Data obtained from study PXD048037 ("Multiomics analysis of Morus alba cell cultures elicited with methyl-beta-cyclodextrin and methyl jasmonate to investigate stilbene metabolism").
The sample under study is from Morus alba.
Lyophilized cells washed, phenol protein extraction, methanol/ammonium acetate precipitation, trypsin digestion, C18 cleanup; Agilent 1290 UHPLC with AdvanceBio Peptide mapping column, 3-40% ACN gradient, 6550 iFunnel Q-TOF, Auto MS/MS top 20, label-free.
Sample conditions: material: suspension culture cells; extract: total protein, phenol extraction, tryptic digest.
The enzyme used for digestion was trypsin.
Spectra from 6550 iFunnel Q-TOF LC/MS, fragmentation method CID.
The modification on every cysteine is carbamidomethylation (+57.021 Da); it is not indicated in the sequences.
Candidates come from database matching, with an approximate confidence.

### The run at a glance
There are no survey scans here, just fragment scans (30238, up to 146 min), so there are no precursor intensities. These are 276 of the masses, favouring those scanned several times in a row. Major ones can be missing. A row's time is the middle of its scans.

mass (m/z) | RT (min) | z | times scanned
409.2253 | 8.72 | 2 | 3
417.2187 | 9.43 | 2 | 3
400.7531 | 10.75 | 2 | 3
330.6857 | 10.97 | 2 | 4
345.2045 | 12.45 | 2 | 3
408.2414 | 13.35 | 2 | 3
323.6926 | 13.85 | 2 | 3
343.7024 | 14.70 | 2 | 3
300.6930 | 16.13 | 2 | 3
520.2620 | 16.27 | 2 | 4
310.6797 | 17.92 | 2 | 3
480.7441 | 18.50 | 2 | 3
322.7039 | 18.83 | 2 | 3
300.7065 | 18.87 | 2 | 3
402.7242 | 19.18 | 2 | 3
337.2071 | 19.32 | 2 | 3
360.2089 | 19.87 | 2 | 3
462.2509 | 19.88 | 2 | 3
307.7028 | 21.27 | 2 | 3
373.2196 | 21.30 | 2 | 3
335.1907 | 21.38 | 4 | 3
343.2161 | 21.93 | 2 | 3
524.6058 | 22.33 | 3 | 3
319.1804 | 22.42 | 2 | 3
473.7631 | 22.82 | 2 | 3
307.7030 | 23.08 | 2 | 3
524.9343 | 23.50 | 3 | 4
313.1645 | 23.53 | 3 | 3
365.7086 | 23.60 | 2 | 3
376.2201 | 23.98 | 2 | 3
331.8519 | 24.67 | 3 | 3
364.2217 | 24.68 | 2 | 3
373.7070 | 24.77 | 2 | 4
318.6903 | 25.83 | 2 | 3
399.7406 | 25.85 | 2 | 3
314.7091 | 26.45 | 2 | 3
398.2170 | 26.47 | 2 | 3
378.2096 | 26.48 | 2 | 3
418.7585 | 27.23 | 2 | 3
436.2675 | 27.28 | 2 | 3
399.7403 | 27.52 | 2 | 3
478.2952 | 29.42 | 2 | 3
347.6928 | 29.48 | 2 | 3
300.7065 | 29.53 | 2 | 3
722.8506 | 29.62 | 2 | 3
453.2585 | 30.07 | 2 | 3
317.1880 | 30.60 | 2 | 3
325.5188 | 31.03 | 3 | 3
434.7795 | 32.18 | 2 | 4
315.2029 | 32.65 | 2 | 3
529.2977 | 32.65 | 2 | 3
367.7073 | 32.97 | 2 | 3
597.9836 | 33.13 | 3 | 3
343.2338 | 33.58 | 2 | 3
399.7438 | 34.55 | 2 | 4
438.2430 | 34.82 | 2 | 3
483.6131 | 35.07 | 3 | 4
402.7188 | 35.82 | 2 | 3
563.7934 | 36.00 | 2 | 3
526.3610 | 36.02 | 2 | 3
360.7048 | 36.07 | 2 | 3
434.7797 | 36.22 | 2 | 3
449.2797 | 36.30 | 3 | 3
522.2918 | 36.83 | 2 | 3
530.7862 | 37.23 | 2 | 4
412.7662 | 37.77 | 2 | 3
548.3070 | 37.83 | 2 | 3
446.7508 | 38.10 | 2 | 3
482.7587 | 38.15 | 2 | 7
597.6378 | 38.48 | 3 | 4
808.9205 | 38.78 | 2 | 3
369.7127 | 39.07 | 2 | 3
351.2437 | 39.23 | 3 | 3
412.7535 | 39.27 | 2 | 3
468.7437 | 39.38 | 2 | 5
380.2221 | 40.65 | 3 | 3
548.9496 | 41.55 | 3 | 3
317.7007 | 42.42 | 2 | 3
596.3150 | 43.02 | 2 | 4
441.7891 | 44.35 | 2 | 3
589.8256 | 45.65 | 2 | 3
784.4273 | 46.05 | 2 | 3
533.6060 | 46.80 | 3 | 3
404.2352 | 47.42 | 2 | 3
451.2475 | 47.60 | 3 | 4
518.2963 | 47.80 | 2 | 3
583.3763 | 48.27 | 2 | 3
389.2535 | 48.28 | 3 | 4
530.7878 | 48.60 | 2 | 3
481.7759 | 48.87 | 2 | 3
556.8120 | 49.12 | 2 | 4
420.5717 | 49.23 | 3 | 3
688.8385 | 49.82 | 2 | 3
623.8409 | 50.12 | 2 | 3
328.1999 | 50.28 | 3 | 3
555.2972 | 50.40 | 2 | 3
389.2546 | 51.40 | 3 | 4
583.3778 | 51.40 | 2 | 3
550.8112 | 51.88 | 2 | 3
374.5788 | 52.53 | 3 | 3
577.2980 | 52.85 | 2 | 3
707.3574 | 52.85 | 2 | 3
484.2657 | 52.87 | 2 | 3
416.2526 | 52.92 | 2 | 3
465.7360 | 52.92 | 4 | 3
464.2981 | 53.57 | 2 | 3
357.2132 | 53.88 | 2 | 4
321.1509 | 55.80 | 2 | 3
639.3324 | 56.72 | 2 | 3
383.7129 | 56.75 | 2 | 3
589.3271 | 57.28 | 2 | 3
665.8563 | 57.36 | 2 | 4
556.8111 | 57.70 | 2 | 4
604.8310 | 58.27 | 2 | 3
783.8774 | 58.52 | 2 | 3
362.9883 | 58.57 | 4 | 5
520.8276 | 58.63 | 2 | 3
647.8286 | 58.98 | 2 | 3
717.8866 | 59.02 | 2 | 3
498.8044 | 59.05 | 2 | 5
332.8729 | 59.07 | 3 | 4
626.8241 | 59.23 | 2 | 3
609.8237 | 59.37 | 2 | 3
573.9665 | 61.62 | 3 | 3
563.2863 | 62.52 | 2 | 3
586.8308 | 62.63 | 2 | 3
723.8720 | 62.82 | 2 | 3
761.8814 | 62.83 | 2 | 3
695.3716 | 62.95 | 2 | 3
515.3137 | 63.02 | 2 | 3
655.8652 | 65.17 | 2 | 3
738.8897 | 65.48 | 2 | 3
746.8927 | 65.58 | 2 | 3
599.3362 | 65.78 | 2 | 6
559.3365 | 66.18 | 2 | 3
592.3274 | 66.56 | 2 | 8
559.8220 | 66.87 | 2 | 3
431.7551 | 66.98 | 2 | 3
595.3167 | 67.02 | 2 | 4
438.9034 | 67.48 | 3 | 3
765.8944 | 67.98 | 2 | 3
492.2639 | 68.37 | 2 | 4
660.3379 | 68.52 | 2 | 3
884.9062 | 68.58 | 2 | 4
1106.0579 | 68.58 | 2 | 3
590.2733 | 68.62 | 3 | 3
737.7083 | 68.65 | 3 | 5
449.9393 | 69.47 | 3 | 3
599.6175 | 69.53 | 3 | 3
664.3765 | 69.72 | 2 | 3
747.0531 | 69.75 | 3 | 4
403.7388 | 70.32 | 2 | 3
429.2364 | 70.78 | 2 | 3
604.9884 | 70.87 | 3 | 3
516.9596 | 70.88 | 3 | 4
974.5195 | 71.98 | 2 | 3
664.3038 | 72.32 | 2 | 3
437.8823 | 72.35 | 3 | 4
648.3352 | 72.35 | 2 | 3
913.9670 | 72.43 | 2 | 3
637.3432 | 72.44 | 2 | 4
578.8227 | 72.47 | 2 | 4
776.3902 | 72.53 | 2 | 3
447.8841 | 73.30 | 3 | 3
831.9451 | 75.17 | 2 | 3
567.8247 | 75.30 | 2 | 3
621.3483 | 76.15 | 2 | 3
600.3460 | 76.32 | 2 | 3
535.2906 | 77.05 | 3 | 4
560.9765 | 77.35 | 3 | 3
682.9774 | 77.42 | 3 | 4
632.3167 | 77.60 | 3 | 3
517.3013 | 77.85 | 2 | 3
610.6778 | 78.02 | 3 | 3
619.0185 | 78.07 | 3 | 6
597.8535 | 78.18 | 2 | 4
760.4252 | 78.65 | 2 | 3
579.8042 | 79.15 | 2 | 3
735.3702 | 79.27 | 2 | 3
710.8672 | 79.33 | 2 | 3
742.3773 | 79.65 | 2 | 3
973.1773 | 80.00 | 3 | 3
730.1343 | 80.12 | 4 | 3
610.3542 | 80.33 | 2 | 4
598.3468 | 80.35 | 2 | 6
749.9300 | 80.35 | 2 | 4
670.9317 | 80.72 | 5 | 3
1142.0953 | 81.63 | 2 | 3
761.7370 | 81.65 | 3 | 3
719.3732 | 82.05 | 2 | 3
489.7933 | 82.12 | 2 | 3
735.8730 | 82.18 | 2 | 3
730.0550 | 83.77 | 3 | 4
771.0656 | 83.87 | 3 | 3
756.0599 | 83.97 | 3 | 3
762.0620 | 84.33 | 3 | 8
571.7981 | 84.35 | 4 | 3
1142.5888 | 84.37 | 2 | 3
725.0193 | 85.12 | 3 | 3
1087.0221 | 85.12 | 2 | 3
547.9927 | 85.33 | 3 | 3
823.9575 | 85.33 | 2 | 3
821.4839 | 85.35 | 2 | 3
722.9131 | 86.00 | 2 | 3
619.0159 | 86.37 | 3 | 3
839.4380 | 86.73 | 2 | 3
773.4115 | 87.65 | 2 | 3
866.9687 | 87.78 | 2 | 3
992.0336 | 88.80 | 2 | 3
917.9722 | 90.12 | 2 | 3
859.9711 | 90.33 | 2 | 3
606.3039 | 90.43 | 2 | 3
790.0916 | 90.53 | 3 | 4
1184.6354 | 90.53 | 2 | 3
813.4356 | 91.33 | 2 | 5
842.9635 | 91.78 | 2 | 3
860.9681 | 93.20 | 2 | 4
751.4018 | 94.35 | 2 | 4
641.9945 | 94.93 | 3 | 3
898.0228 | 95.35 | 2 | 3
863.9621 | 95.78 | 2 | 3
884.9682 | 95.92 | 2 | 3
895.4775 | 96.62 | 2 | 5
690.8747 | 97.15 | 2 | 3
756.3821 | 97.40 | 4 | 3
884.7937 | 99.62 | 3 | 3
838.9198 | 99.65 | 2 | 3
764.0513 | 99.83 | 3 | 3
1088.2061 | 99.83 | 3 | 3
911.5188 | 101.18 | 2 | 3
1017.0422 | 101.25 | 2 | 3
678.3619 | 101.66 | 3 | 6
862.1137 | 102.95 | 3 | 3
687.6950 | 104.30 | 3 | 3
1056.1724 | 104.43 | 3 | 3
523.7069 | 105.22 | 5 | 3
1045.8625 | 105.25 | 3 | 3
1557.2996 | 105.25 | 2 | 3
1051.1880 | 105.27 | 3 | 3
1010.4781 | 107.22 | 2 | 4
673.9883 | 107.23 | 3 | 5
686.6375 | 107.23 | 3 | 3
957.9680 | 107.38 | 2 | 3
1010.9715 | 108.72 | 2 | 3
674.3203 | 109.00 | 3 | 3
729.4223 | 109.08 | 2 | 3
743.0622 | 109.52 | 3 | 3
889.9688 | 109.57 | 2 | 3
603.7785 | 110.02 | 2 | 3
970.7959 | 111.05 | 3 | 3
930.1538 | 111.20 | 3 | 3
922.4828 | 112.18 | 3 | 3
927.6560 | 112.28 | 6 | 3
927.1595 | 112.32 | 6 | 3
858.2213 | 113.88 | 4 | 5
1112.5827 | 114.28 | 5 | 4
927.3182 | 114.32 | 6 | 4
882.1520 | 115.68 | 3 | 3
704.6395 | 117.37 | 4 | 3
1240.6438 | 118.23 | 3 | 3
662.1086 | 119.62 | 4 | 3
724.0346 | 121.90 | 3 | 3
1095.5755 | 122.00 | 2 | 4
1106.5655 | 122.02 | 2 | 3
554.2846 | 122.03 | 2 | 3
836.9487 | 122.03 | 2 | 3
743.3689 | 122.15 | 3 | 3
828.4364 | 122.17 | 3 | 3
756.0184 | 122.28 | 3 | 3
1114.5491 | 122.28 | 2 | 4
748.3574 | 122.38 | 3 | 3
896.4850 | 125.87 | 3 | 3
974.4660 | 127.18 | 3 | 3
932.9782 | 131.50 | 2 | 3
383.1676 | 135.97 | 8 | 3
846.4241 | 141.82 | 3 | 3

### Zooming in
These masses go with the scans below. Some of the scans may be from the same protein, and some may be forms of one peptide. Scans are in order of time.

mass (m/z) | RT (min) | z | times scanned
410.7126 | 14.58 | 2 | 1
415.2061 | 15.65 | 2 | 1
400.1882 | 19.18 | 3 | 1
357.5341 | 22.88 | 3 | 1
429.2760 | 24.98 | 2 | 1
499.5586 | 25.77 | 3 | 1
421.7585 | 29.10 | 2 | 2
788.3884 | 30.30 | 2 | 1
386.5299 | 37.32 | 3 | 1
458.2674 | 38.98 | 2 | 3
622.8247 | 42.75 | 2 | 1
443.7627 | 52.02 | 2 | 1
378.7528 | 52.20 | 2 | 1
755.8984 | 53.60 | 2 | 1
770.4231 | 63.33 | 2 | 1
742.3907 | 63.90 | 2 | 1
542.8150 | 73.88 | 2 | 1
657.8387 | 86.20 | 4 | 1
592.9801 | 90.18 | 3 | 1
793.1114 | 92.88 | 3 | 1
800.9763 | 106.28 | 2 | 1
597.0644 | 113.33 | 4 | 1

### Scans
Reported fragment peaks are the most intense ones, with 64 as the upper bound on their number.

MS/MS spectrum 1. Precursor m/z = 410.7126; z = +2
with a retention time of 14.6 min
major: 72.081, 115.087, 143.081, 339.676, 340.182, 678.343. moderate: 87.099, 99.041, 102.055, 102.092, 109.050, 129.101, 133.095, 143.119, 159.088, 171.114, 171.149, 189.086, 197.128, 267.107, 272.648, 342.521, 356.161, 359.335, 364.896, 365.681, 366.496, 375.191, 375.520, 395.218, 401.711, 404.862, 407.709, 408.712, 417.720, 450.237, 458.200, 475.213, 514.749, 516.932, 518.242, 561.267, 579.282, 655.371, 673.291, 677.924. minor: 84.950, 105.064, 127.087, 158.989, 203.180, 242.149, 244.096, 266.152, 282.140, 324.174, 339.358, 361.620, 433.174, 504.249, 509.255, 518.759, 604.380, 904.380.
Possible peptides: {"AAVEAMTK": "high, 90%"}
Source protein: fructose-bisphosphate aldolase (L484_022958, W9RFS1, Morus notabilis)
Assigned peaks:
mz,ion
72.081,immonium V
102.055,immonium E
115.087,a2+
129.101,y1-H2O+
143.081,b2+
242.149,b3+
339.676,y6++
375.191,y7++
401.711,prec-H2O++
433.174,internal EAMT
450.237,y4+
561.267,y5-H2O+
579.282,y5+
678.343,y6+

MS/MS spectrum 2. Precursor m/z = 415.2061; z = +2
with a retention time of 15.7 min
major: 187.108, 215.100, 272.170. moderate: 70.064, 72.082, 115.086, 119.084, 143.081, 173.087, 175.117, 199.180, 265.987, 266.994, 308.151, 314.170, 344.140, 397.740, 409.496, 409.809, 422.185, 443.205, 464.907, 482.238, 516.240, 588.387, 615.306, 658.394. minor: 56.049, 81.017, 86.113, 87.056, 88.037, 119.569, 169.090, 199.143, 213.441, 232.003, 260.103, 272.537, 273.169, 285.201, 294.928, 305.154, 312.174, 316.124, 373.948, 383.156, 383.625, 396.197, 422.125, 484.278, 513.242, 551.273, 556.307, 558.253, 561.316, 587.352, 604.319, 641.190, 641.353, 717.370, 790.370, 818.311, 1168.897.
Possible peptides: {"DVVEDPR": "high, 95%"}
Source protein: dihydrolipoyllysine-residue succinyltransferase (L484_011938, W9R4B7, Morus notabilis)
Assigned peaks:
mz,ion
70.064,immonium P
72.082,immonium V
175.117,y1+
187.108,a2+
199.143,internal VV
215.100,b2+
272.170,y2+
308.151,y5++
314.170,b3+
344.140,internal VED
443.205,b4+
516.240,y4+
615.306,y5+

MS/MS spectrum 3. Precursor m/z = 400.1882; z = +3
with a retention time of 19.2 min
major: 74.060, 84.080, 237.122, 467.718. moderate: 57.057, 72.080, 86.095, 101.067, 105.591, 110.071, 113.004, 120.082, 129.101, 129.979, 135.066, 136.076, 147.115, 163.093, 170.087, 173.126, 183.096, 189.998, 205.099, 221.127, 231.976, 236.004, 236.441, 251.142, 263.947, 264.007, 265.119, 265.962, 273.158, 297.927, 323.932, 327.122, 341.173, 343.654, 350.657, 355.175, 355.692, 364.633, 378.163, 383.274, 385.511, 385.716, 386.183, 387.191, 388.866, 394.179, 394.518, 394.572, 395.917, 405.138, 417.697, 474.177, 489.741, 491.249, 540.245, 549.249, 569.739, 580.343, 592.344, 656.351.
Possible peptides: {"TYTFHDEGTK": "moderate, 70%"}
Source protein: Protein SET (L484_015928, W9RA90, Morus notabilis), if the peptide is right
Assigned peaks:
mz,ion
74.060,y1++
84.080,immonium K-NH3
110.071,immonium H
120.082,immonium F
129.101,y1-H2O+
136.076,immonium Y
147.115,y1+
237.122,a2+
265.119,b2+
343.654,y6++
386.183,internal TFH
394.179,prec-H2O+++
467.718,y8++
540.245,y9-H2O++
549.249,y5+

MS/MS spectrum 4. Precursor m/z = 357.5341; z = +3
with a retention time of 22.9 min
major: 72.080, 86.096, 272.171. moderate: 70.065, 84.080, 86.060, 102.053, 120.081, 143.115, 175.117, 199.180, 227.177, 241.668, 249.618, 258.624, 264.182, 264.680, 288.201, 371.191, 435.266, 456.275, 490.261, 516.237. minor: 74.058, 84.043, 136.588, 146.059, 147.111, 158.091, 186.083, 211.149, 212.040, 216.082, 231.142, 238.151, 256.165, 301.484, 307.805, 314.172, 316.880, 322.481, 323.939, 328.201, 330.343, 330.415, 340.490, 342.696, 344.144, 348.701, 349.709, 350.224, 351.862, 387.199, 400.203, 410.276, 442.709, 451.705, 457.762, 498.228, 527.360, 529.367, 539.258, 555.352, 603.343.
Against scan 2, the neutral mass is about 241.18 Da heavier. Recurring here: that scan's y1+, y2+ and y4+. Moved by the same mass: scan 2's b2+ to 456.275 (b4+ here), b3+ to 555.352 (b5+ here).
Possible peptides: {"IKDVVEDPR": "very high, 98%"}
Source protein: dihydrolipoyllysine-residue succinyltransferase (L484_011938, W9R4B7, Morus notabilis)
Assigned peaks:
mz,ion
70.065,immonium P
72.080,immonium V
84.043,immonium E-H2O
84.080,immonium K-NH3
86.096,immonium L/I
102.053,immonium E
136.588,y2++
158.091,y1-NH3+
175.117,y1+
249.618,y4-H2O++
258.624,y4++
272.171,y2+
342.696,b6++
344.144,internal VED
351.862,prec-NH3+++
387.199,y3+
400.203,b7++
456.275,b4+
498.228,y4-H2O+
516.237,y4+
555.352,b5+

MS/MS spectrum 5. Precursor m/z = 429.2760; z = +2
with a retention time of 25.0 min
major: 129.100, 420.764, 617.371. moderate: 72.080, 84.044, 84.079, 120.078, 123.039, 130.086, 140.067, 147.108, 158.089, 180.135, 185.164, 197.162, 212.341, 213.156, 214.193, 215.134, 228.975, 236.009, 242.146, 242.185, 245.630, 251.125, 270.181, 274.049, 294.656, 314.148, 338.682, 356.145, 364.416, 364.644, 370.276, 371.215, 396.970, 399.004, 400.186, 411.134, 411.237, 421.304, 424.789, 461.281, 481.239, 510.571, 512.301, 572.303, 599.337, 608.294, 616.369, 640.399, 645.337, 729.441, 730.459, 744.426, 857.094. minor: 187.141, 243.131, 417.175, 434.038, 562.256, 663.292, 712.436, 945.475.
Possible peptides: {"KIGVLEAK": "high, 90%"}
Source protein: Peroxisomal and mitochondrial division factor 2 (L484_021397, W9RHF1, Morus notabilis)
Assigned peaks:
mz,ion
72.080,immonium V
84.044,immonium E-H2O
84.079,immonium K-NH3
130.086,y1-NH3+
214.193,a2+
242.185,b2+
420.764,prec-NH3++
599.337,y6-NH3+
616.369,y6+
640.399,b6+
712.436,y7-NH3+
729.441,y7+

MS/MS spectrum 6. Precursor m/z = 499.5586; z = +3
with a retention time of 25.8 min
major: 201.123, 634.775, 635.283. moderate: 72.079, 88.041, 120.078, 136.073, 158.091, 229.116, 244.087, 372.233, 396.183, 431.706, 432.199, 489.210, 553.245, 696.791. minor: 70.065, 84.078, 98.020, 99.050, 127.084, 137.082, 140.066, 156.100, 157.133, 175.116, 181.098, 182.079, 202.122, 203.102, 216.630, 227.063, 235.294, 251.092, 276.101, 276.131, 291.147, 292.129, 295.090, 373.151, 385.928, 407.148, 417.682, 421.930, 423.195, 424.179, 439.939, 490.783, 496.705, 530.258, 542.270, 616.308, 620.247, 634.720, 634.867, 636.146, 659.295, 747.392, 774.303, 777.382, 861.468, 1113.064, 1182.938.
Possible peptides: {"DIYQDADEDTRR": "very high, 99%"}
Source protein: Protein SGT1 homolog (L484_014214, W9S0A6, Morus notabilis)
Assigned peaks:
mz,ion
88.041,a1+
136.073,immonium Y
158.091,y1-NH3+
175.116,y1+
201.123,a2+
229.116,b2+
292.129,internal YQ
396.183,y6++
423.195,y7-NH3++
431.706,y7++
489.210,y8++
530.258,y4-NH3+
553.245,y9++
634.775,y10++
635.283,y10++ iso1
659.295,y5-NH3+

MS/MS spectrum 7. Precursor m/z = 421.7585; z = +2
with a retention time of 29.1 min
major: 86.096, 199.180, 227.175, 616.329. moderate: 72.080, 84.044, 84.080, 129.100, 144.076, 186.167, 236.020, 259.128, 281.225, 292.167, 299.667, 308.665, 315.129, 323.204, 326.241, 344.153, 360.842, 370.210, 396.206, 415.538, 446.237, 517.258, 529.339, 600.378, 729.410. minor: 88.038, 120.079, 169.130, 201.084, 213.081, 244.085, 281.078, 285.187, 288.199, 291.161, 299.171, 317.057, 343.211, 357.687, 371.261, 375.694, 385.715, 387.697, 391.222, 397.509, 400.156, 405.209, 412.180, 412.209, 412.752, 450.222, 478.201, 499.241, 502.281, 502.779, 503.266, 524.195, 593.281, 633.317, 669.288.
Possible peptides: no peptide assigned

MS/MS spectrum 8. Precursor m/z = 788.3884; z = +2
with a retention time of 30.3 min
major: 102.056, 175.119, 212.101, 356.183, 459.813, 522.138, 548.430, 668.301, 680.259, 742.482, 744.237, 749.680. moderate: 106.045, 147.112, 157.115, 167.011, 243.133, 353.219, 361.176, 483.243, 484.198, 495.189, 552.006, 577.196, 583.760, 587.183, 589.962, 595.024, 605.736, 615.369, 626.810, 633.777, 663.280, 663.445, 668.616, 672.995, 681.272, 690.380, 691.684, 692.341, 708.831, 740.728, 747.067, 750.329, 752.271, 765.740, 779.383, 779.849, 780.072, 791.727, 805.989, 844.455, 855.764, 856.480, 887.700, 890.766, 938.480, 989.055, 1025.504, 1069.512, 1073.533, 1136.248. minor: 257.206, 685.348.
Possible peptides: none found

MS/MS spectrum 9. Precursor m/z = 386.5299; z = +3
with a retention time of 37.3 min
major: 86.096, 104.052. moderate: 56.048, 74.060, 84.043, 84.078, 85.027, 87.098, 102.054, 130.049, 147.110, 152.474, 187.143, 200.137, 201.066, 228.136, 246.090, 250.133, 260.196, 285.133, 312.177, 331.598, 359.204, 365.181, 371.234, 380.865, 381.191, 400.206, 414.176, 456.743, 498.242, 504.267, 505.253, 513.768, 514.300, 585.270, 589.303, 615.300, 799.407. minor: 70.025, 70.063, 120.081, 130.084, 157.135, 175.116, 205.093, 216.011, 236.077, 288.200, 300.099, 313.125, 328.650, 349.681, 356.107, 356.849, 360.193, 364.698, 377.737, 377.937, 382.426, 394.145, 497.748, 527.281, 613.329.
Possible peptides: {"MNLTLSADHR": "very high, 99%"}
Source protein: Dihydrolipoamide acetyltransferase component of pyruvate dehydrogenase complex (L484_016821, W9SF29, Morus notabilis)
Assigned peaks:
mz,ion
74.060,immonium T
86.096,immonium L/I
104.052,immonium M
175.116,y1+
246.090,b2+
312.177,y2+
349.681,y6++
400.206,y7++
456.743,y8++
498.242,y4+
505.253,y9-NH3++
513.768,y9++
585.270,y5+
799.407,y7+

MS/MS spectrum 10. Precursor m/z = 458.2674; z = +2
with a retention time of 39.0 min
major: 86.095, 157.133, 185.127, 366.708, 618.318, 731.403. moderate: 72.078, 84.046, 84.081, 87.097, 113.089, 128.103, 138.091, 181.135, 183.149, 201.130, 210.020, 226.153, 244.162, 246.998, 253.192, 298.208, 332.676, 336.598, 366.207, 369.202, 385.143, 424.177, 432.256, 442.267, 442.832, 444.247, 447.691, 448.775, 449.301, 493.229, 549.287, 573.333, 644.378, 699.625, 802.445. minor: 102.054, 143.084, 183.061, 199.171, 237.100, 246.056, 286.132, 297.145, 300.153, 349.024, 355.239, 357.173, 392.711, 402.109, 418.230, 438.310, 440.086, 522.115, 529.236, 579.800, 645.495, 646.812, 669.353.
Possible peptides: {"LALGEVASR": "very high, 98%"}
Source protein: IAA-amino acid hydrolase ILR1-like 4 (L484_008120, W9QMT6, Morus notabilis)
Assigned peaks:
mz,ion
86.095,immonium L/I
87.097,immonium L/I iso1
102.054,immonium E
157.133,a2+
185.127,b2+
298.208,b3+
300.153,internal LGE
355.239,b4+
366.207,y7++
432.256,y4+
618.318,y6+
731.403,y7+
802.445,y8+

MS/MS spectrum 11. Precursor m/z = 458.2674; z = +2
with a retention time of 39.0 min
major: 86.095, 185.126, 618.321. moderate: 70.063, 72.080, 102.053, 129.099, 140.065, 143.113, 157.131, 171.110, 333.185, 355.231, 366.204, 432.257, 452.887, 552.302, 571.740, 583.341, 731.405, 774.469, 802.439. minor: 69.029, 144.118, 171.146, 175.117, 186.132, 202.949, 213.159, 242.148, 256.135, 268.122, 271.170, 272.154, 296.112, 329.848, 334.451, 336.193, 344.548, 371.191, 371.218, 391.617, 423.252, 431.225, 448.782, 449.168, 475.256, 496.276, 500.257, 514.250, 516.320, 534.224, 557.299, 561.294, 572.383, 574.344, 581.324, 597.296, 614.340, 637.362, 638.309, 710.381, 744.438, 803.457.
Same precursor as scan 10 and at about the same time. Recurring here: scan 10's b2+, b4+, y4+, y6+, y7+, y7++ and y8+.
Possible peptides: {"LALGEVASR": "very high, 99%"}
Source protein: IAA-amino acid hydrolase ILR1-like 4 (L484_008120, W9QMT6, Morus notabilis)
Assigned peaks:
mz,ion
72.080,immonium V
86.095,immonium L/I
102.053,immonium E
157.131,a2+
171.110,internal LG
175.117,y1+
185.126,b2+
242.148,internal ALG
333.185,y3+
355.231,b4+
366.204,y7++
371.191,internal ALGE
432.257,y4+
561.294,y5+
583.341,b6+
618.321,y6+
731.405,y7+
802.439,y8+

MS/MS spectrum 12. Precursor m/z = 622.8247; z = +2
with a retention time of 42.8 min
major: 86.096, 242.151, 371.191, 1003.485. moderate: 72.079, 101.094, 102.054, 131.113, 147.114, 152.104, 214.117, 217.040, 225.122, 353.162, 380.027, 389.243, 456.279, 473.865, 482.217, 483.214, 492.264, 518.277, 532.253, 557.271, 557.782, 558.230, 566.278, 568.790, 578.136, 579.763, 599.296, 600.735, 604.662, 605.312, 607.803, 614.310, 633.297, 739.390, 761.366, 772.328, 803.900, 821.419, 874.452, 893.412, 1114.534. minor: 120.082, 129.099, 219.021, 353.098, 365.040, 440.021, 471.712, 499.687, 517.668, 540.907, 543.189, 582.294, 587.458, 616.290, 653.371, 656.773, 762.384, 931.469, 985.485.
Possible peptides: {"LQEIQDELEK": "very high, 99%"}
Source protein: Protein SET (L484_015928, W9RA90, Morus notabilis)
Assigned peaks:
mz,ion
86.096,immonium L/I
102.054,immonium E
147.114,y1+
225.122,b2-NH3+
242.151,b2+
371.191,b3+
389.243,y3+
518.277,y4+
557.271,y9-H2O++
566.278,y9++
614.310,prec-NH3++
616.290,y5-NH3+
633.297,y5+
761.366,y6+
874.452,y7+
985.485,y8-H2O+
1003.485,y8+
1114.534,y9-NH3+

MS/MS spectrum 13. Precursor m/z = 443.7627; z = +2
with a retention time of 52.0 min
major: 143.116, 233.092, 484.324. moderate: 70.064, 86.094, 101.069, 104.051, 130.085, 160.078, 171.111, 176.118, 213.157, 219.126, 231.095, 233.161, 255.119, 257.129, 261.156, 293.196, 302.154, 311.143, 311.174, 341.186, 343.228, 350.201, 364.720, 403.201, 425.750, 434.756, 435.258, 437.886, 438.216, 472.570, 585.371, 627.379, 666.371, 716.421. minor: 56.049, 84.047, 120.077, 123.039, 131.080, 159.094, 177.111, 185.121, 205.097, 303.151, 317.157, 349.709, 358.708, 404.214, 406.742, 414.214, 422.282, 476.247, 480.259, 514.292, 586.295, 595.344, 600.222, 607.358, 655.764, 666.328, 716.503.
Possible peptides: {"GLMTPIVR": "high, 85%"}
Source protein: Dihydrolipoamide acetyltransferase component of pyruvate dehydrogenase complex (L484_016821, W9SF29, Morus notabilis)
Assigned peaks:
mz,ion
70.064,immonium P
86.094,immonium L/I
104.051,immonium M
143.116,a2+
171.111,b2+
302.154,b3+
358.708,y6++
403.201,b4+
406.742,y7-NH3++
434.756,prec-H2O++
484.324,y4+
585.371,y5+

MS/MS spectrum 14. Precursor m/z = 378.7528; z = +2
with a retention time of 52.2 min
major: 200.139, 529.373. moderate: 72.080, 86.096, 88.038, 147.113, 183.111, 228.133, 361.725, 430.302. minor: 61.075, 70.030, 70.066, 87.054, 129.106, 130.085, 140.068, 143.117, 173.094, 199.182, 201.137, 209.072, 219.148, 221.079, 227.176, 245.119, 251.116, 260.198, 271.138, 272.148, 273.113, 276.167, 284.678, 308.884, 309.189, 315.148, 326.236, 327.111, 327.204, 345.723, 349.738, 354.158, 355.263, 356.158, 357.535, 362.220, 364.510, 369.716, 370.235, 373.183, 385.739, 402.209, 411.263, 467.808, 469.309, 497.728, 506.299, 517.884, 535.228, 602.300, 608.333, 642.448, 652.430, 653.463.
Possible peptides: {"NIVGILK": "high, 90%"}
Source protein: U6 snRNA-associated Sm-like protein LSm8 (LSM8, W9QJF6, Morus notabilis)
Assigned peaks:
mz,ion
72.080,immonium V
86.096,immonium L/I
87.054,a1+
130.085,y1-NH3+
147.113,y1+
199.182,internal IL-CO
200.139,a2+
227.176,internal IL
228.133,b2+
260.198,y2+
309.189,b3-H2O+
327.204,b3+
370.235,prec-NH3++
430.302,y4+
529.373,y5+
642.448,y6+

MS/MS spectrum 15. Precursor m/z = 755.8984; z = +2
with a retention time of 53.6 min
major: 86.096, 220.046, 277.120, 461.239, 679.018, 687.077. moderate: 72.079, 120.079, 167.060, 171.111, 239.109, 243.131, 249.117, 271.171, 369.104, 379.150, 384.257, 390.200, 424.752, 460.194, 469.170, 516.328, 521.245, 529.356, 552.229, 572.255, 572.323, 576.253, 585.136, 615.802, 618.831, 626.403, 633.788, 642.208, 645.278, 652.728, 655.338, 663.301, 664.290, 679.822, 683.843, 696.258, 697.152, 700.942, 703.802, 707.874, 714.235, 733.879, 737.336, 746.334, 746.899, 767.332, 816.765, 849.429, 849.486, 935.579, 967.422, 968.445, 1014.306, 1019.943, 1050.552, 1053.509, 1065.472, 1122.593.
Possible peptides: no peptide assigned

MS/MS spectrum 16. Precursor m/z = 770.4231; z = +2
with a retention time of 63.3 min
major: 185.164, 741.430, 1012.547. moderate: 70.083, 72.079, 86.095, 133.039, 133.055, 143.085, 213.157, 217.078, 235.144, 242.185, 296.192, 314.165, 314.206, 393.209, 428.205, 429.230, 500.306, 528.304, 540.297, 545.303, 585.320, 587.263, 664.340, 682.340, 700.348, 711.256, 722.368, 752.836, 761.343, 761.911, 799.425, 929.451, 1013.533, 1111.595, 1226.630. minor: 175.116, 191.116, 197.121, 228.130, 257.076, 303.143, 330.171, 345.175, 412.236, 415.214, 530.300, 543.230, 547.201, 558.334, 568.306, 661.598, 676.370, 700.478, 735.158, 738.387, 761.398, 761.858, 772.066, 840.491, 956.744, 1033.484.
Possible peptides: {"VLTDVGDVPVQEIR": "very high, 99%"}
Source protein: arginase (L484_025588, W9RJ66, Morus notabilis)
Assigned peaks:
mz,ion
72.079,immonium V
86.095,immonium L/I
175.116,y1+
185.164,a2+
213.157,b2+
217.078,internal TD
296.192,b3-H2O+
314.206,b3+
412.236,y7-NH3++
429.230,b4+
500.306,a5+
528.304,b5+
545.303,y4+
585.320,b6+
664.340,y12++
682.340,b7-H2O+
700.348,b7+
741.430,y6+
761.398,prec-H2O++
761.911,prec-NH3++
799.425,b8+
840.491,y7+
1012.547,y9+
1111.595,y10+
1226.630,y11+

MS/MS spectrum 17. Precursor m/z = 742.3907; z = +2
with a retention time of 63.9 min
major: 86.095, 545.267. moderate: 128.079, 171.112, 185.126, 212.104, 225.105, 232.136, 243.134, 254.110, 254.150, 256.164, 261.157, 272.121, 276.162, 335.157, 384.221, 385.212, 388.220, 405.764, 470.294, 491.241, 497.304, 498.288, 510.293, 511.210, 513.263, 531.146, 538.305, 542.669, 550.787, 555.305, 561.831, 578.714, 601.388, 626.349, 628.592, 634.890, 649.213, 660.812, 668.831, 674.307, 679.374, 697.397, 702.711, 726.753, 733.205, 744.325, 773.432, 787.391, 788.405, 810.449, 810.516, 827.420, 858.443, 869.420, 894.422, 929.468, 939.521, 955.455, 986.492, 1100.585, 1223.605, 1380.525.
Possible peptides: {"AALELGAALEPGDTR": "very high, 99%"}
Source protein: Protein SGT1 homolog (L484_014214, W9S0A6, Morus notabilis)
Assigned peaks:
mz,ion
86.095,immonium L/I
171.112,internal LG
243.134,internal LE
256.164,b3+
276.162,y2+
385.212,b4+
470.294,a5+
498.288,b5+
545.267,y5+
555.305,b6+
626.349,b7+
674.307,y6+
679.374,b8-H2O+
697.397,b8+
787.391,y7+
858.443,y8+
929.468,y9+
939.521,b10+
986.492,y10+

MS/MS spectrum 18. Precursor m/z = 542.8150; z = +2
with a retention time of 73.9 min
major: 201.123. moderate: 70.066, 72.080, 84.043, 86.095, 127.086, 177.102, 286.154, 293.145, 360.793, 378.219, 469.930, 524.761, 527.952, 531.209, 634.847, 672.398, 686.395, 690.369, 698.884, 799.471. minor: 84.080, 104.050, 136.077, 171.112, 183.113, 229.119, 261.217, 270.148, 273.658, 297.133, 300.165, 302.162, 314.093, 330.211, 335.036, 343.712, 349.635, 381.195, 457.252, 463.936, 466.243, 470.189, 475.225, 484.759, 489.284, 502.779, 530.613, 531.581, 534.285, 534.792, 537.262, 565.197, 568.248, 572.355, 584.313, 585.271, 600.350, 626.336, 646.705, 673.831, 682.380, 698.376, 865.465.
Possible peptides: {"VWLNGLGLGR": "high, 90%"}
Source protein: Protein bicaudal C-1-like protein (L484_008845, W9RHC5, Morus notabilis)
Assigned peaks:
mz,ion
72.080,immonium V
86.095,immonium L/I
286.154,b2+
572.355,y6+
686.395,y7+
799.471,y8+

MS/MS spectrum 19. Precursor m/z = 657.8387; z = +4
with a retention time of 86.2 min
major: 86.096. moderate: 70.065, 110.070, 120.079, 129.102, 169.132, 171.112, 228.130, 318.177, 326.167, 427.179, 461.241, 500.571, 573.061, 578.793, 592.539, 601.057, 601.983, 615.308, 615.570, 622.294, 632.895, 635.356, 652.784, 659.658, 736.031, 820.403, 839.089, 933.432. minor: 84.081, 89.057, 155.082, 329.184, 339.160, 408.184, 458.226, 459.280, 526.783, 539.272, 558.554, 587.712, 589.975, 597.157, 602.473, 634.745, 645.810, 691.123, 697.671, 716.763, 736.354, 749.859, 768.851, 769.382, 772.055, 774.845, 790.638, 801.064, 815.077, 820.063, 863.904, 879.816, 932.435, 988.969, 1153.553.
Possible peptides: {"LGGPVDILHLDAHPDIYHAFEGNK": "high, 90%"}
Source protein: arginase (L484_025588, W9RJ66, Morus notabilis)
Assigned peaks:
mz,ion
70.065,immonium P
84.081,immonium K-NH3
86.096,immonium L/I
110.070,immonium H
120.079,immonium F
129.102,y1-H2O+
171.112,b2+
228.130,b3+
318.177,y3+
326.167,internal PDI
539.272,b6+
615.308,y22++++
645.810,y11++
659.658,y17+++
749.859,y13++
801.064,y21+++
820.063,y22+++
820.403,y22+++ iso1
839.089,y23+++
863.904,y15++
932.435,y16++
988.969,y17++

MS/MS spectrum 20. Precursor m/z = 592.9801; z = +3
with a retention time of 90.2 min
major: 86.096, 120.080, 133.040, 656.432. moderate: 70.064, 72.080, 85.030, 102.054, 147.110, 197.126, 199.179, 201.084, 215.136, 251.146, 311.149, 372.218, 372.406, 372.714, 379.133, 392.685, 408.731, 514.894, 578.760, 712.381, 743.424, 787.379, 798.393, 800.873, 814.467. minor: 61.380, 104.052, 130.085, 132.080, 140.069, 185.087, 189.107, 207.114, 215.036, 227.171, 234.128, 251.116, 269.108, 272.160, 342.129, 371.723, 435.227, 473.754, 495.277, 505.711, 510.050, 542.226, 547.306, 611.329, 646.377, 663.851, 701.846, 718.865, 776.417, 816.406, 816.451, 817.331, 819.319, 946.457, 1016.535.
Possible peptides: {"IHFMLSSFAPVISAEK": "high, 90%"}
Source protein: a variant or close relative of Tubulin alpha chain (L484_007755, W9RQM0, Morus notabilis)
Assigned peaks:
mz,ion
70.064,immonium P
72.080,immonium V
86.096,immonium L/I
102.054,immonium E
104.052,immonium M
120.080,immonium F
130.085,y1-NH3+
147.110,y1+
251.146,b2+
272.160,internal ISA
372.218,y7++
547.306,y5+
646.377,y6+
743.424,y7+
798.393,b7-H2O+
814.467,y8+
816.406,b7+

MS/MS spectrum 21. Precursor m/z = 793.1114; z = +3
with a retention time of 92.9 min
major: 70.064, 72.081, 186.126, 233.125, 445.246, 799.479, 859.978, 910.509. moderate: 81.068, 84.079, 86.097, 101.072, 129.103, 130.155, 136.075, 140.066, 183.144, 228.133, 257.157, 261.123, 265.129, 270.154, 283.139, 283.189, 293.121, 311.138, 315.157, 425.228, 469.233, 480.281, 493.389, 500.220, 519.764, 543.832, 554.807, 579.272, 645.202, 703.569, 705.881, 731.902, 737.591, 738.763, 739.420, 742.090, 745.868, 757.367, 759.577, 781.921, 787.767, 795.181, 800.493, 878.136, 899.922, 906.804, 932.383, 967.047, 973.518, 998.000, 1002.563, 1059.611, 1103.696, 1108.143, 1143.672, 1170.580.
Possible peptides: {"YPLAITGVTGYVGTGKPPFVAIR": "high, 90%"}
Source protein: IAA-amino acid hydrolase ILR1-like 4 (L484_008120, W9QMT6, Morus notabilis)
Assigned peaks:
mz,ion
70.064,immonium P
72.081,immonium V
86.097,immonium L/I
136.075,immonium Y
233.125,a2+
261.123,b2+
445.246,b4+
799.479,y7+
859.978,y17++
910.509,y18++
967.047,y19++
1002.563,y20++

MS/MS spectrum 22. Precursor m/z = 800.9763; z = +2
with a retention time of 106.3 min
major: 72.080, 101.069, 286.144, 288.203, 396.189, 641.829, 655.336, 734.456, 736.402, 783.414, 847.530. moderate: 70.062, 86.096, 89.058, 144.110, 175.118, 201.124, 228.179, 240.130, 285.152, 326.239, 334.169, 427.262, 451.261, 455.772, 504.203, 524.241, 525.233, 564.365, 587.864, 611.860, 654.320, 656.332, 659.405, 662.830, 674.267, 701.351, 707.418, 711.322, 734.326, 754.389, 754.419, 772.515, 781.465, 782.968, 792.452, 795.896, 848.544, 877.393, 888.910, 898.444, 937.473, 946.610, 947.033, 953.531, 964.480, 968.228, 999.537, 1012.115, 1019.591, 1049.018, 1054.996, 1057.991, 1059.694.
Possible peptides: {"EGVQQLVLGLYIIR": "very high, 99%"}
Source protein: U6 snRNA-associated Sm-like protein LSm8 (LSM8, W9QJF6, Morus notabilis)
Assigned peaks:
mz,ion
72.080,immonium V
86.096,immonium L/I
175.118,y1+
286.144,b3+
288.203,y2+
396.189,b4-H2O+
524.241,b5-H2O+
525.233,b5-NH3+
655.336,b6+
734.456,y6+
736.402,b7-H2O+
754.419,b7+
792.452,prec-NH3++
847.530,y7+
946.610,y8+
1019.591,b10-H2O+
1059.694,y9+

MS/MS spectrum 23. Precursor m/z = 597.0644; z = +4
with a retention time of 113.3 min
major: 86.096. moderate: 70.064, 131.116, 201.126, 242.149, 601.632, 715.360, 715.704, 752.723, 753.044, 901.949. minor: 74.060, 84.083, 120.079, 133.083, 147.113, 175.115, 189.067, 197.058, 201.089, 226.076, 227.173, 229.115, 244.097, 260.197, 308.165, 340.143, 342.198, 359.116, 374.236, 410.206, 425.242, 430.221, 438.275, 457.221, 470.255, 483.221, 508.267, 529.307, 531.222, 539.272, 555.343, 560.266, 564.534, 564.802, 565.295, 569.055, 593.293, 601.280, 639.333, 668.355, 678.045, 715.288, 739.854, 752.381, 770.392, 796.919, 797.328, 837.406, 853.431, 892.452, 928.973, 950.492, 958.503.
Possible peptides: not identified

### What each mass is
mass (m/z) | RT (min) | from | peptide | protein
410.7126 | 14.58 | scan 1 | AAVEAMTK | fructose-bisphosphate aldolase (W9RFS1)
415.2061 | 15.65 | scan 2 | DVVEDPR | dihydrolipoyllysine-residue succinyltransferase (W9R4B7)
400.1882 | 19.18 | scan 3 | TYTFHDEGTK (uncertain) | Protein SET (W9RA90), if the peptide is right
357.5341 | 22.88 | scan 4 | IKDVVEDPR | dihydrolipoyllysine-residue succinyltransferase (W9R4B7)
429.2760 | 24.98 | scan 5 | KIGVLEAK | Peroxisomal and mitochondrial division factor 2 (W9RHF1)
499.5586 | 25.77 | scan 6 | DIYQDADEDTRR | Protein SGT1 homolog (W9S0A6)
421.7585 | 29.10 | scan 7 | unknown | -
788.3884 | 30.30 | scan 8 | unknown | -
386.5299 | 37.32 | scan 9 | MNLTLSADHR | Dihydrolipoamide acetyltransferase component of pyruvate dehydrogenase complex (W9SF29)
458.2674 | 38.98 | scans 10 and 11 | LALGEVASR | IAA-amino acid hydrolase ILR1-like 4 (W9QMT6)
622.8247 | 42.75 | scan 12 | LQEIQDELEK | Protein SET (W9RA90)
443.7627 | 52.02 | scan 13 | GLMTPIVR | Dihydrolipoamide acetyltransferase component of pyruvate dehydrogenase complex (W9SF29)
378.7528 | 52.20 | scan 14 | NIVGILK | LSM8
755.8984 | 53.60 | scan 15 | unknown | -
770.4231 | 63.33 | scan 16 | VLTDVGDVPVQEIR | arginase (W9RJ66)
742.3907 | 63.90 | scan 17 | AALELGAALEPGDTR | Protein SGT1 homolog (W9S0A6)
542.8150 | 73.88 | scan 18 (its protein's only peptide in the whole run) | VWLNGLGLGR | Protein bicaudal C-1-like protein (W9RHC5) (rests on one peptide)
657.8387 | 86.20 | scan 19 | LGGPVDILHLDAHPDIYHAFEGNK | arginase (W9RJ66)
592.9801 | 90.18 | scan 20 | IHFMLSSFAPVISAEK | a variant or close relative of Tubulin alpha chain (W9RQM0)
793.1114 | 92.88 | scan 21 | YPLAITGVTGYVGTGKPPFVAIR | IAA-amino acid hydrolase ILR1-like 4 (W9QMT6)
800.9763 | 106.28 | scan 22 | EGVQQLVLGLYIIR | LSM8
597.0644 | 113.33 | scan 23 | unknown | -

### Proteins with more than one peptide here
- Scans 2 and 4: 2 peptides of dihydrolipoyllysine-residue succinyltransferase (L484_011938, W9R4B7, Morus notabilis). These scans cover residues 410-418 of its 424 residues.
- Scans 6 and 17: 2 peptides of Protein SGT1 homolog (L484_014214, W9S0A6, Morus notabilis). These scans cover residues 91-105 and 311-322 of its 363 residues.
- Scans 9 and 13: 2 peptides of Dihydrolipoamide acetyltransferase component of pyruvate dehydrogenase complex (L484_016821, W9SF29, Morus notabilis). These scans cover residues 509-516 and 604-613 of its 639 residues.
- Scans 10, 11 and 21: 2 peptides of IAA-amino acid hydrolase ILR1-like 4 (L484_008120, W9QMT6, Morus notabilis). These scans cover residues 89-111 and 203-211 of its 445 residues.
- Scans 14 and 22: 2 peptides of U6 snRNA-associated Sm-like protein LSm8 (LSM8, W9QJF6, Morus notabilis). These scans cover residues 24-30 and 52-65 of its 98 residues.
- Scans 16 and 19: 2 peptides of arginase (L484_025588, W9RJ66, Morus notabilis). These scans cover residues 111-124 and 173-196 of its 340 residues.